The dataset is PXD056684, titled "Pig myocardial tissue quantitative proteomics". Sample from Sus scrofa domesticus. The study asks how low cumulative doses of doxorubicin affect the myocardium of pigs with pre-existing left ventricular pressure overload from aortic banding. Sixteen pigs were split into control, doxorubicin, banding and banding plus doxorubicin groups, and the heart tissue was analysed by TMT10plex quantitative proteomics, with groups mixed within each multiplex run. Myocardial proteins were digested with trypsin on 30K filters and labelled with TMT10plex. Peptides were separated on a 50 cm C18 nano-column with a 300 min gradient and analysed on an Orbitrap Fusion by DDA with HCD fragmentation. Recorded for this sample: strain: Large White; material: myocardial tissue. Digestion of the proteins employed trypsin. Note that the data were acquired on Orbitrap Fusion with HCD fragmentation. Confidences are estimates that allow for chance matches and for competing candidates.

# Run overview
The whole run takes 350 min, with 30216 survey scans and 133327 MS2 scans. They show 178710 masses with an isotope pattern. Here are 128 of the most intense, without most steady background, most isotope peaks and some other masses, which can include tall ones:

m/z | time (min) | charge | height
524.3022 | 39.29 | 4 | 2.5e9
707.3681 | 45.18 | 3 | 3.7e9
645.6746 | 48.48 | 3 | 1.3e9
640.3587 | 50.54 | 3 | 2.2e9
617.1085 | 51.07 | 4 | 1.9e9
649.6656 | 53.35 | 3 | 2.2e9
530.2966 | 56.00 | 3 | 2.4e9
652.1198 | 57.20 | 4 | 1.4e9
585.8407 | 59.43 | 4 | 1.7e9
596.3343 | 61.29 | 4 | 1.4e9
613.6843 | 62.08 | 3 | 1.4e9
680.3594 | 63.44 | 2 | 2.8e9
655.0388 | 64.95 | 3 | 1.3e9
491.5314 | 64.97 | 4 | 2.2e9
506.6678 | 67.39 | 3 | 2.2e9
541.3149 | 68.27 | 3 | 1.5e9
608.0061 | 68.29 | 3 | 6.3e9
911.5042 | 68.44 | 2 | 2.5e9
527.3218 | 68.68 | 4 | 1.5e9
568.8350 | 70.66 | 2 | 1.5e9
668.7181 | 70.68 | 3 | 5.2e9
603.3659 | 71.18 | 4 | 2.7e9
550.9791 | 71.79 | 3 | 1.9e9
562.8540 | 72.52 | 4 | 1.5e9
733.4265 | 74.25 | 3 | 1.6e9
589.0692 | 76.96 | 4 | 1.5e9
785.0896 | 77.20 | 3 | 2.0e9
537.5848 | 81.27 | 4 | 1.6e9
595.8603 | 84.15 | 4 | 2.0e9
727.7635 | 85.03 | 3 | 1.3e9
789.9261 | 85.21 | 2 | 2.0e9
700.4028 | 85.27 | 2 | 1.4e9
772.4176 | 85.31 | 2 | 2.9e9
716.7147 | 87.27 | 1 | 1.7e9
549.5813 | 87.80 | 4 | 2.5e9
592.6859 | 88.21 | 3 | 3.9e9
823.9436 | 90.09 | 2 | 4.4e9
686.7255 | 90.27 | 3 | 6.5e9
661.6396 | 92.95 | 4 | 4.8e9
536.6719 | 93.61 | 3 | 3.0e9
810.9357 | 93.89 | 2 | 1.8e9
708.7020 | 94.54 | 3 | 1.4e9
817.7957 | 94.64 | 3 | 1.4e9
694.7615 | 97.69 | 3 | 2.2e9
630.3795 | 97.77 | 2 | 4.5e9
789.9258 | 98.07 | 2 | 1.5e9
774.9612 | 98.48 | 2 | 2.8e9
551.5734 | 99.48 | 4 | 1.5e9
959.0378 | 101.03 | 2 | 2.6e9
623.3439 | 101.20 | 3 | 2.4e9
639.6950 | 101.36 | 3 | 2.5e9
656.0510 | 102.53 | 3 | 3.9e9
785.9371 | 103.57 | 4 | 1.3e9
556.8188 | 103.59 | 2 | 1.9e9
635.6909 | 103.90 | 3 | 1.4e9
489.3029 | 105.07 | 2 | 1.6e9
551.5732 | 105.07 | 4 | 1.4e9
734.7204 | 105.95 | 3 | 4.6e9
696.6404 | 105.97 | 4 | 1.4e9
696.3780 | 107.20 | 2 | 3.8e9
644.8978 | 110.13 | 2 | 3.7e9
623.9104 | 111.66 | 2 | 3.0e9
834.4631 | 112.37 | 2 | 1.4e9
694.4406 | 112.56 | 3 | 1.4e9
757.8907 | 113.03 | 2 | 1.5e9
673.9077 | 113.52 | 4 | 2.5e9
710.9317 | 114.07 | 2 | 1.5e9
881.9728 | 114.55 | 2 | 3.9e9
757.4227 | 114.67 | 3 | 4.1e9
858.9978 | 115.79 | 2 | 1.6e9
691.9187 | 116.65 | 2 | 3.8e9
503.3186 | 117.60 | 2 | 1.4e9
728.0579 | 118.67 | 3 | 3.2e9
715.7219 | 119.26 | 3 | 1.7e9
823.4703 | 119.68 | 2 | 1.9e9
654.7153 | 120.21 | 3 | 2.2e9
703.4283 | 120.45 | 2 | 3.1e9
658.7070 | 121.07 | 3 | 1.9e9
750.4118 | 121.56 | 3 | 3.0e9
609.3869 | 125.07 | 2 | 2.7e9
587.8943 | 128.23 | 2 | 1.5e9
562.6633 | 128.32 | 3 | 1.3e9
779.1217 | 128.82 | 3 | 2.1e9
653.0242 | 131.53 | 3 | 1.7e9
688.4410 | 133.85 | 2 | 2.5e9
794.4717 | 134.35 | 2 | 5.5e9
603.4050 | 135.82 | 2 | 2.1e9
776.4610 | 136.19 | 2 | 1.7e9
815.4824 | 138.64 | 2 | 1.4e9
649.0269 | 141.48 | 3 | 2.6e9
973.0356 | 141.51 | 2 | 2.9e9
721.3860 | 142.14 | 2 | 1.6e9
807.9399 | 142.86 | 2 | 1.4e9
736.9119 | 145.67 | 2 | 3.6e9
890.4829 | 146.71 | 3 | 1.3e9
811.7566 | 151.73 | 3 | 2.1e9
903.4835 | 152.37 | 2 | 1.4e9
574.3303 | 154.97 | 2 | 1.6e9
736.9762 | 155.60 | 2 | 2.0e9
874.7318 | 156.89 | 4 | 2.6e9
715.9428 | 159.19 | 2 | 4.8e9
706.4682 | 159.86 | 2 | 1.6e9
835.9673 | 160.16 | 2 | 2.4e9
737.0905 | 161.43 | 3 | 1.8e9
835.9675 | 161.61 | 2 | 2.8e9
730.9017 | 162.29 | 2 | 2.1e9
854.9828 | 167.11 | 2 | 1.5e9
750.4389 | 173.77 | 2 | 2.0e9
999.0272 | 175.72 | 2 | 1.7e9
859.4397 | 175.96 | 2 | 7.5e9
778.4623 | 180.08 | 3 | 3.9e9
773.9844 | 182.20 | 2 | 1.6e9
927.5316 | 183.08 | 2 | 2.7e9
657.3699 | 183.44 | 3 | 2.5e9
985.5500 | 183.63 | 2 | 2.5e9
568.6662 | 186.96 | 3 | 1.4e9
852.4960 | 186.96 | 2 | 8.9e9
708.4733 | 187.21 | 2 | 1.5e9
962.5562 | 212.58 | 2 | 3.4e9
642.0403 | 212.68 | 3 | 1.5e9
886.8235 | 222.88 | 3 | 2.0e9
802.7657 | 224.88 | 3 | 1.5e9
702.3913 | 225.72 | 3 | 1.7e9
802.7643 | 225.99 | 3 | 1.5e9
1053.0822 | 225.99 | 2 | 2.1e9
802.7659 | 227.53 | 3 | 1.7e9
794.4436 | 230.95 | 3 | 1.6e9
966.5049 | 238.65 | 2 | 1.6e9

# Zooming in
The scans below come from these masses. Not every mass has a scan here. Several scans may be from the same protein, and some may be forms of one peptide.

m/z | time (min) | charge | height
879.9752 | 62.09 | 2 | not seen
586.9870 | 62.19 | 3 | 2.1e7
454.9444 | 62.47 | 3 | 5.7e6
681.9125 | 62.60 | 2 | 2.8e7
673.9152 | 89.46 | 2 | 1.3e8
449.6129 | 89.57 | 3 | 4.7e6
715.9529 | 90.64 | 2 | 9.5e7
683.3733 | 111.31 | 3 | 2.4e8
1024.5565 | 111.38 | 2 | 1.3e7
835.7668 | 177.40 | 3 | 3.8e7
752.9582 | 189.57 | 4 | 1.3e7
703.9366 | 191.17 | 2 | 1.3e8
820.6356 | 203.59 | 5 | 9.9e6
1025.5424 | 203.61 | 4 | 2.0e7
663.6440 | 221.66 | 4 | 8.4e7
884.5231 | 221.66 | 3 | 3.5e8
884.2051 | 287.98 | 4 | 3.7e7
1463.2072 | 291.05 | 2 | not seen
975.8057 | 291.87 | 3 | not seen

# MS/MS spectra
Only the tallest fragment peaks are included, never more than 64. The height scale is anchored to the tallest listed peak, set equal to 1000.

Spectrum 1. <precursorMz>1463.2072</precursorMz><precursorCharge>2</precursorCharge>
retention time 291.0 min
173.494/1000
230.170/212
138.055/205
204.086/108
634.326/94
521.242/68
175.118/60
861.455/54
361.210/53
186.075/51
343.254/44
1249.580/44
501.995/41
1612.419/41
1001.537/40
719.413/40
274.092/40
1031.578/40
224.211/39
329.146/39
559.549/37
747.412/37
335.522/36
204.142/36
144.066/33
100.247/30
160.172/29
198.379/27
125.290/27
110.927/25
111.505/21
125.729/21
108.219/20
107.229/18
Possible sequences: {"(+229.16)-MC(+57.02)LLNWSDPADDGGSEITGFIIER": "highly likely, 90%"}
Interpreted peaks: y1 175.118, b1 361.210, b2 521.242, b3 634.326, b4 747.412, b5 861.455, b8 1249.580, a4 719.413, cleaved tag 230.170

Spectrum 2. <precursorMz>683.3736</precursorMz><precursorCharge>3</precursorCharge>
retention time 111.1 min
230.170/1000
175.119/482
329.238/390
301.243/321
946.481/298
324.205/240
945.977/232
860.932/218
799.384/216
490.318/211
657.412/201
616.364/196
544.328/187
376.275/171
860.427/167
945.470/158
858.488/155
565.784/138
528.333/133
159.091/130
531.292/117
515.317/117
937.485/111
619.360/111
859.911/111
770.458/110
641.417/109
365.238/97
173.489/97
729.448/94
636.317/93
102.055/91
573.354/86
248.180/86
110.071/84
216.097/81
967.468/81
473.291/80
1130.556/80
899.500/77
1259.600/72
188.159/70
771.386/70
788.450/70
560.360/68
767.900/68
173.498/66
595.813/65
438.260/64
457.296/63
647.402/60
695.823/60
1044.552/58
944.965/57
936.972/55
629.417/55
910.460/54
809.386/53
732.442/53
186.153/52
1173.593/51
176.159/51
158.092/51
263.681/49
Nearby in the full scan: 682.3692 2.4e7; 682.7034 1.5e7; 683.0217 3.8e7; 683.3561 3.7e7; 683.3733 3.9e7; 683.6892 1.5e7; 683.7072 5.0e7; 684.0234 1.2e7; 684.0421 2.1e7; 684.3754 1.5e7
Possible sequences: {"(+229.16)-VWTIEEGELDK(+229.16)DR": "almost certain, 99%"}
Interpreted peaks: y1 175.119, y3 647.402, y3(2+) 324.205, y5(2+) 438.260, y7(2+) 531.292, y8(2+) 595.813, b1 329.238, b2 515.317, b3 616.364, b4 729.448, b5 858.488, b7 1044.552, b8 1173.593, y1-NH3 158.092, a1 301.243, imm. E 102.055, imm. W 159.091, cleaved tag 230.170

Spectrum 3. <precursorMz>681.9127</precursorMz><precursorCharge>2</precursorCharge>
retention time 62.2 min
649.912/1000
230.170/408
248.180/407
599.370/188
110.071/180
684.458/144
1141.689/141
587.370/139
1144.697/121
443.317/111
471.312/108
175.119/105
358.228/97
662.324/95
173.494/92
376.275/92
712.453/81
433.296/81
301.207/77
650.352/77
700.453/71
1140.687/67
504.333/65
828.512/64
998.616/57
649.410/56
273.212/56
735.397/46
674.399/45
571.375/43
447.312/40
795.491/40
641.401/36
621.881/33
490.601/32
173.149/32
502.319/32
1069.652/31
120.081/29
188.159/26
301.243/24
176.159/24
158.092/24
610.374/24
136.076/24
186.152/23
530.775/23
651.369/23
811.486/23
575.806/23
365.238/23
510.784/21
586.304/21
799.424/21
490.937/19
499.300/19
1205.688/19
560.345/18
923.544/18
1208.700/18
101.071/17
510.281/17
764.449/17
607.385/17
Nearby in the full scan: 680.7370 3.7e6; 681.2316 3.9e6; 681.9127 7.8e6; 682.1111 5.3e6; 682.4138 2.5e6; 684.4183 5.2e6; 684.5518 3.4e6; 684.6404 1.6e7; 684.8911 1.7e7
Possible sequences: {"(+229.16)-AGIQIM(+15.99)AGK(+229.16)": "almost certain, 99%"}
Interpreted peaks: y1 376.275, y2 433.296, y3 504.333, y4 651.369, y5 764.449, b1 301.207, b2 358.228, b3 471.312, b4 599.370, b5 712.453, y4-CH4SO 587.370, y5-CH4SO 700.453, y6-CH4SO 828.512, y8-CH4SO 998.616, b6-CH4SO 795.491, b8-CH4SO 923.544, a1 273.212, a3 443.317, a4 571.375, a5 684.458, precursor-CH4SO(2+) 649.912, imm. Q 101.071, cleaved tag 230.170

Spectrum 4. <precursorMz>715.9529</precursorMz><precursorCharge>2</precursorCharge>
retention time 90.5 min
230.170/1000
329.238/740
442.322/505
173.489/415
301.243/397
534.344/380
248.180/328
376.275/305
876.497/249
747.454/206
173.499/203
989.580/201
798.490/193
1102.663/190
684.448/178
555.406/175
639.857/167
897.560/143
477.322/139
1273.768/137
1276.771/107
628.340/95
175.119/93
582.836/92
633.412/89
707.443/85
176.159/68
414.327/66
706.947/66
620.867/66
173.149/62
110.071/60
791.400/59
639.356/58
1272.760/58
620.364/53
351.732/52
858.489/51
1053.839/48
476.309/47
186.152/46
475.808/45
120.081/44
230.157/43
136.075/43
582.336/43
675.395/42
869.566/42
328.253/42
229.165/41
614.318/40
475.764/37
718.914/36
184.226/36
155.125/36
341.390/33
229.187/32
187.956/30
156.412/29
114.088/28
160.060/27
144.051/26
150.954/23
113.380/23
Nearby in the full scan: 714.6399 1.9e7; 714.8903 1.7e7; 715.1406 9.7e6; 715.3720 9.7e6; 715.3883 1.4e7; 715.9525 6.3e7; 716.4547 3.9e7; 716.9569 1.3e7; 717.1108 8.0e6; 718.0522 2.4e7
Possible sequences: {"(+229.16)-VIIENVGTK(+229.16)": "almost certain, 99%"}
Interpreted peaks: y1 376.275, y2 477.322, y3 534.344, y4 633.412, y5 747.454, y6 876.497, y7 989.580, y8 1102.663, b1 329.238, b2 442.322, b3 555.406, b4 684.448, b5 798.490, b6 897.560, y6-H2O 858.489, a1 301.243, a2 414.327, a6 869.566, precursor-H2O(2+) 706.947, precursor-NH3(2+) 707.443, cleaved tag 230.170

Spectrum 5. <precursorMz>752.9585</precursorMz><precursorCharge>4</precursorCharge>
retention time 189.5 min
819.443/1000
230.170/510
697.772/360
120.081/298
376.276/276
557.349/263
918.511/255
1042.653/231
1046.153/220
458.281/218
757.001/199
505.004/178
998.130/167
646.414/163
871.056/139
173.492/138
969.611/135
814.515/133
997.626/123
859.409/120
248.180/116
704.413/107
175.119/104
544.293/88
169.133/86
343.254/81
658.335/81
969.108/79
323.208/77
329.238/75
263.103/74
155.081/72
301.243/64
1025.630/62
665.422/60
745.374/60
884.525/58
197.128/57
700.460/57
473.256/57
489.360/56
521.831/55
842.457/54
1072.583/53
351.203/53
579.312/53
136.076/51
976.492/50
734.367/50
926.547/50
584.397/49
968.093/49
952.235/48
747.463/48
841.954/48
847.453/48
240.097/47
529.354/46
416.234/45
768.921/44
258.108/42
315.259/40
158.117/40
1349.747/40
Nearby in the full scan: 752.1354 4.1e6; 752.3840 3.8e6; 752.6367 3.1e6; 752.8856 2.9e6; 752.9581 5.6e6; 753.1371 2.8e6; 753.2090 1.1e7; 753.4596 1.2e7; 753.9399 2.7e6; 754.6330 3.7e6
Possible sequences: {"(+229.16)-VEVFDVPGPVLDLK(+229.16)PVVTNRK(+229.16)": "almost certain, 99%"}
Interpreted peaks: y1 376.276, y3 646.414, y4 747.463, y7 1042.653, y7(2+) 521.831, y8(2+) 700.460, y9(2+) 757.001, y9(3+) 505.004, y10(2+) 814.515, y11(2+) 871.056, y13(2+) 969.108, y14(2+) 997.626, y14(3+) 665.422, y15(2+) 1046.153, y15(3+) 697.772, b1 329.238, b2 458.281, b3 557.349, b4 704.413, b5 819.443, b6 918.511, b8 1072.583, y7-NH3 1025.630, a1 301.243, a3 529.354, internal PG 155.081, internal VP-CO 169.133, internal VP 197.128, internal FD 263.103, internal VPGP 351.203, internal PGPVLD 579.312, imm. F 120.081, cleaved tag 230.170, y13(2+) iso1 969.611, y14(2+) iso1 998.130

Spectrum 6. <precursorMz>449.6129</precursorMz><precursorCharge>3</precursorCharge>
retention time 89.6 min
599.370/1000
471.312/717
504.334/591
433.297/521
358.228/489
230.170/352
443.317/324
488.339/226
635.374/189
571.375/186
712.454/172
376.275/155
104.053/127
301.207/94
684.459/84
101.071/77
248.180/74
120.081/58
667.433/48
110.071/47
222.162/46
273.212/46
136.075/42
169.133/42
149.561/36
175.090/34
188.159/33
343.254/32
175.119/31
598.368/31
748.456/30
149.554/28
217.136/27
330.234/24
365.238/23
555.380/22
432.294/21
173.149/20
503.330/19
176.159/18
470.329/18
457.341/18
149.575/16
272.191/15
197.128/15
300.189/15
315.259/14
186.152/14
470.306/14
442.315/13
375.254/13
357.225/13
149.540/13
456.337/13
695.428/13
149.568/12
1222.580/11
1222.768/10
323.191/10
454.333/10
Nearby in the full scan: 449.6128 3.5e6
Compared with scan 3, this peptide measures about 15.99 Da lighter. Recurring here: that scan's b1, b2, b3, b4, b5, y1, y2 and y3. Shifted by that mass: that scan's y4 to 635.374, y5 to 748.456.
Possible sequences: {"(+229.16)-AGIQIMAGK(+229.16)": "almost certain, 99%"}
Interpreted peaks: y1 376.275, y2 433.297, y3 504.334, y4 635.374, y5 748.456, b1 301.207, b2 358.228, b3 471.312, b4 599.370, b5 712.454, b5-NH3 695.428, a1 273.212, a2 330.234, a3 443.317, a4 571.375, a5 684.459, imm. Q 101.071, imm. M 104.053, cleaved tag 230.170

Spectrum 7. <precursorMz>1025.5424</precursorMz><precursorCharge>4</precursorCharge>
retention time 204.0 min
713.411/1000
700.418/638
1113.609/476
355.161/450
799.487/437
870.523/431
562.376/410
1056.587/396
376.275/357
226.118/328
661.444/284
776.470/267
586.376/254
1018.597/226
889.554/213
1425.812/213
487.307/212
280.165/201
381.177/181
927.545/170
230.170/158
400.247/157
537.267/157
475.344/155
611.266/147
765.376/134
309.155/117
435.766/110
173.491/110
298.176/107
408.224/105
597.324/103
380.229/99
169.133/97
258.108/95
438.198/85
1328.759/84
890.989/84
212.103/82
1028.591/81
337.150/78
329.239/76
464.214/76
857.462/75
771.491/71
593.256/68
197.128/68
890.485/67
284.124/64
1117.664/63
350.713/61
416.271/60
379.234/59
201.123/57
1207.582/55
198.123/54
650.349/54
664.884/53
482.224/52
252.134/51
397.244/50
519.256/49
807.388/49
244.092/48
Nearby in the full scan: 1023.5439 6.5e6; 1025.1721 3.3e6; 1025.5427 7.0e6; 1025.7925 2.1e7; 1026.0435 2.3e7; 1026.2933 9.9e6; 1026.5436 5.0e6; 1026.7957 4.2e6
Possible sequences: {"(+229.16)-VSAVNVAGEGPPGETEPVTVAEPQEPPNVELDVSVK(+229.16)": "almost certain, 99%"}
Interpreted peaks: y1 376.275, y2 475.344, y3 562.376, y4 661.444, y5 776.470, y6 889.554, y7 1018.597, y8 1117.664, y10 1328.759, y10(2+) 664.884, y11 1425.812, y11(2+) 713.411, y14(2+) 890.485, b1 329.239, b2 416.271, b3 487.307, b4 586.376, b5 700.418, b6 799.487, b7 870.523, b8 927.545, b9 1056.587, b10 1113.609, y5-NH3(2+) 380.229, a6 771.491, a9 1028.591, internal PV-CO 169.133, internal PV 197.128, internal PQ-CO 198.123, internal VT 201.123, internal PN 212.103, internal PQ 226.118, internal GEG 244.092, internal GPP 252.134, internal QE 258.108, internal PVT-H2O 280.165, internal EGP 284.124, internal PVT 298.176, internal PPN 309.155, internal EPQ-H2O 337.150, internal EPQ 355.161, internal EGPP 381.177, internal PVTV 397.244, internal PPNV 408.224, internal EPPN 438.198, internal PPGET 482.224, internal PPNVE 537.267, internal PVTVAE 597.324, internal PPGETE 611.266, internal PPNVEL 650.349, cleaved tag 230.170, y14(2+) iso1 890.989

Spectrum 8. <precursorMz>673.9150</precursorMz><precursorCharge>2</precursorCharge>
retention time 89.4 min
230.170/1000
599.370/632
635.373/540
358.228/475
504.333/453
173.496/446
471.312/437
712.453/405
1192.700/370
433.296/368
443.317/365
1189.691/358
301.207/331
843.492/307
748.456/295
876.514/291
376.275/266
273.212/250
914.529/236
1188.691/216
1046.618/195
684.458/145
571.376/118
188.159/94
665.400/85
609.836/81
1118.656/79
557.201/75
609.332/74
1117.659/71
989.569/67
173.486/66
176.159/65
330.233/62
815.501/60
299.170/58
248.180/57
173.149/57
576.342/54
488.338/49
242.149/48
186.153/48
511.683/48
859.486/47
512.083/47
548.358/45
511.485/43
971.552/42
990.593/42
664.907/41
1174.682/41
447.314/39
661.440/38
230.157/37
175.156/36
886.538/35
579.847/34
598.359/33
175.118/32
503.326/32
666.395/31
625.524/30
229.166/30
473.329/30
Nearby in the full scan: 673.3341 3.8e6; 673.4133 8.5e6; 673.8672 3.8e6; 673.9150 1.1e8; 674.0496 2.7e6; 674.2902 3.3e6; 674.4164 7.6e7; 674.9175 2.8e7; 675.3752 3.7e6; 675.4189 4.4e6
Same neutral mass as scan 6, in a different charge state and at about the same time. Shared peaks include that scan's b3, b4, b5, y1, y2, y3, y4 and y5.
Possible sequences: {"(+229.16)-AGIQIMAGK(+229.16)": "almost certain, 99%"}
Interpreted peaks: y1 376.275, y2 433.296, y3 504.333, y4 635.373, y5 748.456, y6 876.514, y8 1046.618, b1 301.207, b2 358.228, b3 471.312, b4 599.370, b5 712.453, b6 843.492, b7 914.529, b8 971.552, y6-NH3 859.486, a1 273.212, a2 330.233, a3 443.317, a4 571.376, a5 684.458, a6 815.501, a7 886.538, precursor-H2O(2+) 664.907, precursor-NH3(2+) 665.400, internal IQ 242.149, internal GIQ 299.170, cleaved tag 230.170

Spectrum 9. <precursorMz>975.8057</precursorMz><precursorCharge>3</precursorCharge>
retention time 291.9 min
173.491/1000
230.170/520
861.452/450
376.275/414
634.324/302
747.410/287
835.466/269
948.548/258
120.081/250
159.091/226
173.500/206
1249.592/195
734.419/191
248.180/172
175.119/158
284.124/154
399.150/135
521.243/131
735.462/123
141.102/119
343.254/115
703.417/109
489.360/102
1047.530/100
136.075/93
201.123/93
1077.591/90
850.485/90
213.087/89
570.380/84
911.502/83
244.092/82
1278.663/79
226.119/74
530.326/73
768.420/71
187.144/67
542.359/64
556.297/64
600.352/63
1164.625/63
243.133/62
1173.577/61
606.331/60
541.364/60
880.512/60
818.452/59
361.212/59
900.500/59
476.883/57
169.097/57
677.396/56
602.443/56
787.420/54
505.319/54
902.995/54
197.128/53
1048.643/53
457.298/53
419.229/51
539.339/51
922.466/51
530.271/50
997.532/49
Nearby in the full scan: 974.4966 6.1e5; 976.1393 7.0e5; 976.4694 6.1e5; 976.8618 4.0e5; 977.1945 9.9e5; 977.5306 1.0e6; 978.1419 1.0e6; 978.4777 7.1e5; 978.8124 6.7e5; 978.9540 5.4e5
Same neutral mass as scan 1, in a different charge state. Recurring here: that scan's b1, b2, b3, b4, b5, b8 and y1.
Possible sequences: {"(+229.16)-MC(+57.02)LLNWSDPADDGGSEITGFIIER": "almost certain, 99%"}
Interpreted peaks: y1 175.119, y4 530.326, y5 677.396, y6 734.419, y7 835.466, y8 948.548, y9 1077.591, y10 1164.625, y12 1278.663, b1 361.212, b2 521.243, b3 634.324, b4 747.410, b5 861.452, b6 1047.530, b8 1249.592, a3 606.331, internal DPA 284.124, internal DPAD 399.150, internal ITGF 419.229, imm. F 120.081, imm. W 159.091, cleaved tag 230.170

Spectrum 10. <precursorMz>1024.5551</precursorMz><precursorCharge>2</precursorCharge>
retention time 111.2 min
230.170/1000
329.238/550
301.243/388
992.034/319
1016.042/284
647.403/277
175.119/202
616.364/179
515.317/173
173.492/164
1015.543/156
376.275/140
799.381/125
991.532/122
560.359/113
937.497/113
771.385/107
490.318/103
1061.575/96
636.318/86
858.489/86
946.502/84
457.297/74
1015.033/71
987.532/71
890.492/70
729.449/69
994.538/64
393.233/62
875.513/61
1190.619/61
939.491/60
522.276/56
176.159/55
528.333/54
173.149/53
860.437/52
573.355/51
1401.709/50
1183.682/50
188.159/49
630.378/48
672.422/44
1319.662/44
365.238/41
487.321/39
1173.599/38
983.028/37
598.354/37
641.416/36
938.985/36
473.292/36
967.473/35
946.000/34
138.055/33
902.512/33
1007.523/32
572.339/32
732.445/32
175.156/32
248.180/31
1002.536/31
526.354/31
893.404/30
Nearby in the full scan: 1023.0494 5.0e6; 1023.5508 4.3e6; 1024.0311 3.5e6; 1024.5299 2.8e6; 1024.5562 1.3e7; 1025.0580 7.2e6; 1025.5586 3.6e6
The same neutral mass as scan 2, at another charge and at about the same time. Shared peaks include scan 2's b1, b2, b3, b4, b5, b8, y1 and y3.
Possible sequences: {"(+229.16)-VWTIEEGELDK(+229.16)DR": "almost certain, 99%"}
Interpreted peaks: y1 175.119, y3 647.403, y5 875.513, y7 1061.575, y8 1190.619, y9 1319.662, y12(2+) 860.437, b1 329.238, b2 515.317, b3 616.364, b4 729.449, b5 858.489, b6 987.532, b8 1173.599, b10 1401.709, b12(2+) 937.497, y3-NH3 630.378, b3-H2O 598.354, a1 301.243, a2 487.321, precursor-H2O(2+) 1015.543, precursor-NH3(2+) 1016.042, internal DK(+229.16) 473.292, cleaved tag 230.170

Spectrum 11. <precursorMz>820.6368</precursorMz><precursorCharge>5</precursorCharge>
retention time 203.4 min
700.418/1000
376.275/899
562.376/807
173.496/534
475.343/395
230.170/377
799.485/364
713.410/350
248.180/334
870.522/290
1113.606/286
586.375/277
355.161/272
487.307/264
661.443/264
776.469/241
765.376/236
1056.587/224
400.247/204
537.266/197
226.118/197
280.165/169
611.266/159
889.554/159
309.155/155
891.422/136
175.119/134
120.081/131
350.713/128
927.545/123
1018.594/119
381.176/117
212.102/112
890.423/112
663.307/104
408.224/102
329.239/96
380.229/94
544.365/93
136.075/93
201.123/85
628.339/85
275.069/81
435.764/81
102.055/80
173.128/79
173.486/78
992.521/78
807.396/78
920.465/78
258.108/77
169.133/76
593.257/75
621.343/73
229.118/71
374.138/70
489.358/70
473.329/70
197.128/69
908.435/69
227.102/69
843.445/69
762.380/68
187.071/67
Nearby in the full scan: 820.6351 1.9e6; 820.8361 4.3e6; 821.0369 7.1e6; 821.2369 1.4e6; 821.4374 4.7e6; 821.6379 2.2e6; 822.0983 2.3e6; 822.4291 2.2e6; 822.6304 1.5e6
The same neutral mass as scan 7, at another charge. The peaks in common include that scan's y1, y2, y3, y4, y5, y6, y7 and y11(2+).
Possible sequences: {"(+229.16)-VSAVNVAGEGPPGETEPVTVAEPQEPPNVELDVSVK(+229.16)": "highly likely, 90%"}
Interpreted peaks: y1 376.275, y2 475.343, y3 562.376, y4 661.443, y5 776.469, y6 889.554, y7 1018.594, y11(2+) 713.410, b1 329.239, b3 487.307, b4 586.375, b5 700.418, b6 799.485, b7 870.522, b8 927.545, b9 1056.587, b10 1113.606, y3-H2O 544.365, y5-NH3(2+) 380.229, internal PV-CO 169.133, internal VT-CO 173.128, internal GE 187.071, internal PV 197.128, internal VT 201.123, internal PN 212.102, internal PQ 226.118, internal EP 227.102, internal VE 229.118, internal QE 258.108, internal PPN 309.155, internal EPQ 355.161, internal EGPP 381.176, internal PPNV 408.224, internal PPNVE 537.266, internal PPGETE 611.266, internal PQEPPN 663.307, imm. E 102.055, cleaved tag 230.170

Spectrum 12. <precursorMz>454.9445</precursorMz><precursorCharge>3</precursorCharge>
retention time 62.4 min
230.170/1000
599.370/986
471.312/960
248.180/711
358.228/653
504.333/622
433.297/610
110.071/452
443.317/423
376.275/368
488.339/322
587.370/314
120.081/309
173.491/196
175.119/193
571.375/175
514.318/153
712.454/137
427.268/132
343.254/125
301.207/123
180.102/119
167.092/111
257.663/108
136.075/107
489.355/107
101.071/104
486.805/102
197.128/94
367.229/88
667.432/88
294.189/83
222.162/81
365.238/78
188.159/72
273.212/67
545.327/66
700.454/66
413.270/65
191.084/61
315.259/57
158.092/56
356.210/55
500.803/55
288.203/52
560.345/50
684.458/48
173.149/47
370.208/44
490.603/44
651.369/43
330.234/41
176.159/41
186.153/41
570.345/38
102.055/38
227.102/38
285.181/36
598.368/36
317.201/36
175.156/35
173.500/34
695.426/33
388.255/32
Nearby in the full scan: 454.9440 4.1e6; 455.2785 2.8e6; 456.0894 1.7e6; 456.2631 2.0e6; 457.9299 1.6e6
Same neutral mass as scan 3, in a different charge state and at about the same time. Recurring here: that scan's b2, b3, b4, b5, y1, y2, y3 and y4.
Possible sequences: {"(+229.16)-AGIQIM(+15.99)AGK(+229.16)": "almost certain, 99%"}
Interpreted peaks: y1 376.275, y2 433.297, y3 504.333, y4 651.369, b1 301.207, b2 358.228, b3 471.312, b4 599.370, b5 712.454, y4-CH4SO 587.370, y5-CH4SO 700.454, b5-NH3 695.426, a1 273.212, a2 330.234, a3 443.317, a4 571.375, a5 684.458, imm. Q 101.071, cleaved tag 230.170

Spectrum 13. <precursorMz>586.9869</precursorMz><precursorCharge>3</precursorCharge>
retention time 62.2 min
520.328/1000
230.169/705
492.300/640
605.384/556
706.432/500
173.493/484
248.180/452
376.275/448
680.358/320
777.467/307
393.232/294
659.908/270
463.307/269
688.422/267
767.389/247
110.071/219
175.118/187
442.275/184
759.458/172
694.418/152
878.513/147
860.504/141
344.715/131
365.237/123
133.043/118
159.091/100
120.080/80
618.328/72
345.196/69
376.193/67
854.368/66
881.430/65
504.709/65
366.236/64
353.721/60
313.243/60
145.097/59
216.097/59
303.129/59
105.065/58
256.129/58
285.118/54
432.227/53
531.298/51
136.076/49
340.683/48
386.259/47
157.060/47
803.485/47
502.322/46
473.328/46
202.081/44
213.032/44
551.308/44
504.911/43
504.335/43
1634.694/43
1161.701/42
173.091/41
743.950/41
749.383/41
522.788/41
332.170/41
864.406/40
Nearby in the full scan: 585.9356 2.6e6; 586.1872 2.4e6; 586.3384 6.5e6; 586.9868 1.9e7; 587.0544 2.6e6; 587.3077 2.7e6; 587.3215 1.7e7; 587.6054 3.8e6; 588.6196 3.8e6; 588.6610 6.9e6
Possible sequences: {"(+229.16)-YVITATNSC(+57.02)GSK(+229.16)": "almost certain, 99%"}
Interpreted peaks: y1 376.275, y2 463.307, y3 520.328, y4 680.358, y4(2+) 340.683, y5 767.389, y6 881.430, b1 393.232, b2 492.300, b3 605.384, b4 706.432, b5 777.467, b6 878.513, y3-H2O 502.322, y4-NH3(2+) 332.170, y5-H2O 749.383, y6-NH3 864.406, b4-H2O 688.422, b5-H2O 759.458, b6-H2O 860.504, a1 365.237, internal TA-CO 145.097, internal TA 173.091, internal NS 202.081, internal TN 216.097, internal TNS-H2O 285.118, internal TNS 303.129, imm. C(cam) 133.043, imm. Y 136.076, cleaved tag 230.169

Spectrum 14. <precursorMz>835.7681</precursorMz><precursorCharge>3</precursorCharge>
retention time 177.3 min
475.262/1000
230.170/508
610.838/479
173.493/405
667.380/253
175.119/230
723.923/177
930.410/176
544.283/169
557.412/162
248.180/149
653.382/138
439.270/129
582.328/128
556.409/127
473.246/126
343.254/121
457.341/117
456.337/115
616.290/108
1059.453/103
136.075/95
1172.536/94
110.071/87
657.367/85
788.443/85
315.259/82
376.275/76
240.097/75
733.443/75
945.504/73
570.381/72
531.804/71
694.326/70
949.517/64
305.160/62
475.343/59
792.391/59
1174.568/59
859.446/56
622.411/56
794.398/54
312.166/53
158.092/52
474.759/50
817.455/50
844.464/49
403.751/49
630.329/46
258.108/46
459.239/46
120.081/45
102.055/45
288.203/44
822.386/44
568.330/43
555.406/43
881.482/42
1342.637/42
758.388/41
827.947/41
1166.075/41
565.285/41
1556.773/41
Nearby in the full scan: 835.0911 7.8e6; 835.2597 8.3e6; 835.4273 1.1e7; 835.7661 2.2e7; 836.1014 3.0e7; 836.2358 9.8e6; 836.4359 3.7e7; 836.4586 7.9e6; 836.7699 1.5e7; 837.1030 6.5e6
Possible sequences: {"(+229.16)-SK(+229.16)C(+57.02)DITGLLEGQEYMFR": "almost certain, 99%"}
Interpreted peaks: y1 175.119, y4 616.290, y7 930.410, y8 1059.453, y9 1172.536, y11 1342.637, y13 1556.773, b4 949.517, b4(2+) 475.262, b5(2+) 531.804, b6(2+) 582.328, b7(2+) 610.838, b8(2+) 667.380, b9(2+) 723.923, b10(2+) 788.443, b13(2+) 945.504, y1-NH3 158.092, y2-NH3 305.160, b3-NH3 817.455, internal QE-H2O 240.097, internal QE 258.108, imm. E 102.055, imm. F 120.081, imm. Y 136.075, cleaved tag 230.170

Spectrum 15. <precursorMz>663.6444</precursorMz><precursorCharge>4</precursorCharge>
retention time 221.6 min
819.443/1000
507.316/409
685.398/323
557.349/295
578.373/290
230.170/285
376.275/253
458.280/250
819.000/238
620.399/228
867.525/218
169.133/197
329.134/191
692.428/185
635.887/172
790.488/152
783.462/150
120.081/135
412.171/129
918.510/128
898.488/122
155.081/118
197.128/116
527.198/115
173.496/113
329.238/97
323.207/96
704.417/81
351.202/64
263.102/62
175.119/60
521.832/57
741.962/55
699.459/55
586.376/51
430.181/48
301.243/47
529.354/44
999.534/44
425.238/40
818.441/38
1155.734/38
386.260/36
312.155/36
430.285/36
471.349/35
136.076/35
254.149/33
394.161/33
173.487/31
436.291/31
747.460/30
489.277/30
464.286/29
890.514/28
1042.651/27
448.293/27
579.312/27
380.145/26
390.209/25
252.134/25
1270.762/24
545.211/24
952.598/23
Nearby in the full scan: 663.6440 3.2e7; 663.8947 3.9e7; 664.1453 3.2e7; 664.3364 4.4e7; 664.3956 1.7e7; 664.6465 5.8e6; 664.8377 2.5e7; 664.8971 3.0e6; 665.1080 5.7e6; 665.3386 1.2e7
Against scan 5, the neutral mass is about 357.26 Da lighter. The peaks in common include scan 5's b1, b2, b3, b4, b5 and b6. Shifted by that mass, divided by the ion's charge: that scan's y4 to 390.209 (y3 here), y7 to 685.398 (y6 here), y8(2+) to 521.832 (y7(2+) here), y9(2+) to 578.373 (y8(2+) here), y10(2+) to 635.887 (y9(2+) here).
Possible sequences: {"(+229.16)-VEVFDVPGPVLDLK(+229.16)PVVTNR": "almost certain, 99%"}
Interpreted peaks: y1 175.119, y3 390.209, y4 489.277, y6 685.398, y7 1042.651, y7(2+) 521.832, y8 1155.734, y8(2+) 578.373, y9 1270.762, y9(2+) 635.887, y10(2+) 692.428, y11(2+) 741.962, y12(2+) 790.488, y13(2+) 819.000, y14(2+) 867.525, b1 329.238, b2 458.280, b3 557.349, b4 704.417, b5 819.443, b6 918.510, a1 301.243, a2 430.285, a3 529.354, a6 890.514, internal PG 155.081, internal VP-CO 169.133, internal VP 197.128, internal PGP 252.134, internal VPG 254.149, internal FD 263.102, internal DVP 312.155, internal VPGP 351.202, internal PVLD 425.238, internal PGPVL 464.286, internal LK(+229.16) 471.349, internal PGPVLD 579.312, internal DLK(+229.16) 586.376, internal LDLK(+229.16) 699.459, imm. F 120.081, cleaved tag 230.170

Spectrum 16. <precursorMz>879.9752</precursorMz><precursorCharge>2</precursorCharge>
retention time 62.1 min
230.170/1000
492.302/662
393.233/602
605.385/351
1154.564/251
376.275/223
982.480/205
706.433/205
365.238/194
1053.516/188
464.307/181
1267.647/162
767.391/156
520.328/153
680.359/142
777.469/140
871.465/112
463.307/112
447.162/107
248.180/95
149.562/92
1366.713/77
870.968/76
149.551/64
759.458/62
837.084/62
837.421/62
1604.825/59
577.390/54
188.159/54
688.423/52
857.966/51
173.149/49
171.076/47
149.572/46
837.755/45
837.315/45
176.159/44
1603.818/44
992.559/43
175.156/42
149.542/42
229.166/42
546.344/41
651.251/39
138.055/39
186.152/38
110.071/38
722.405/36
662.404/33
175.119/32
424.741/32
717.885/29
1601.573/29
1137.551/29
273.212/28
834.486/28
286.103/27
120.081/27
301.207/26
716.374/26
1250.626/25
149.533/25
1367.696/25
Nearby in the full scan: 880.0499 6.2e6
Same neutral mass as scan 13, in a different charge state and at about the same time. The peaks in common include that scan's b3, b4, b5, y1, y2, y3, y4 and y5.
Possible sequences: {"(+229.16)-YVITATNSC(+57.02)GSK(+229.16)": "almost certain, 99%"}
Interpreted peaks: y1 376.275, y2 463.307, y3 520.328, y4 680.359, y5 767.391, y7 982.480, y8 1053.516, y9 1154.564, y10 1267.647, y11 1366.713, b1 393.233, b2 492.302, b3 605.385, b4 706.433, b5 777.469, b7 992.559, y10-NH3 1250.626, b4-H2O 688.423, b5-H2O 759.458, a1 365.238, a2 464.307, a3 577.390, precursor-H2O(2+) 870.968, precursor-NH3(2+) 871.465, cleaved tag 230.170

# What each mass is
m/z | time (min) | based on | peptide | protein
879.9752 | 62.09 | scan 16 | (+229.16)-YVITATNSC(+57.02)GSK(+229.16) | Titin (A0A8D1CN76)
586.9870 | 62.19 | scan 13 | (+229.16)-YVITATNSC(+57.02)GSK(+229.16) | Titin (A0A8D1CN76)
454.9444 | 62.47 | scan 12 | (+229.16)-AGIQIM(+15.99)AGK(+229.16) | Titin (A0A8D1CN76)
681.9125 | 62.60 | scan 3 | (+229.16)-AGIQIM(+15.99)AGK(+229.16) | Titin (A0A8D1CN76)
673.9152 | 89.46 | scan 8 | (+229.16)-AGIQIMAGK(+229.16) | Titin (A0A8D1CN76)
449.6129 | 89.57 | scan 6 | (+229.16)-AGIQIMAGK(+229.16) | Titin (A0A8D1CN76)
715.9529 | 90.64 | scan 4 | (+229.16)-VIIENVGTK(+229.16) | Titin (A0A8D1CN76)
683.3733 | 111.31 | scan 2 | (+229.16)-VWTIEEGELDK(+229.16)DR | Titin (A0A8D1CN76)
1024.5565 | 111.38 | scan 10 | (+229.16)-VWTIEEGELDK(+229.16)DR | Titin (A0A8D1CN76)
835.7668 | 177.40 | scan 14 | (+229.16)-SK(+229.16)C(+57.02)DITGLLEGQEYMFR | Titin (A0A8D1CN76)
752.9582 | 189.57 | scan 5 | (+229.16)-VEVFDVPGPVLDLK(+229.16)PVVTNRK(+229.16) | Titin (A0A8D1CN76)
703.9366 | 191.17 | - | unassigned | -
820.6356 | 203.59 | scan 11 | (+229.16)-VSAVNVAGEGPPGETEPVTVAEPQEPPNVELDVSVK(+229.16) | Titin (A0A8D1CN76)
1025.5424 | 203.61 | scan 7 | (+229.16)-VSAVNVAGEGPPGETEPVTVAEPQEPPNVELDVSVK(+229.16) | Titin (A0A8D1CN76)
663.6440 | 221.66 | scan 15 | (+229.16)-VEVFDVPGPVLDLK(+229.16)PVVTNR | Titin (A0A8D1CN76)
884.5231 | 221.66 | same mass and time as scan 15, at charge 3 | (+229.16)-VEVFDVPGPVLDLK(+229.16)PVVTNR | Titin (A0A8D1CN76)
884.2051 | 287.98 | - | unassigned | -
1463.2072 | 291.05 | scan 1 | (+229.16)-MC(+57.02)LLNWSDPADDGGSEITGFIIER | Titin (A0A8D1CN76)
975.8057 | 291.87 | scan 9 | (+229.16)-MC(+57.02)LLNWSDPADDGGSEITGFIIER | Titin (A0A8D1CN76)

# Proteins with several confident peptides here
- Scans 1, 2, 3, 4, 5, 6, 7, 8, 9, 10, 11, 12, 13, 14, 15 and 16: 9 peptides of Titin (A0A8D1CN76). These scans cover residues 8673-8717, 8734-8755, 8771-8782, 8788-8832 and 8849-8865 of its 27023 residues.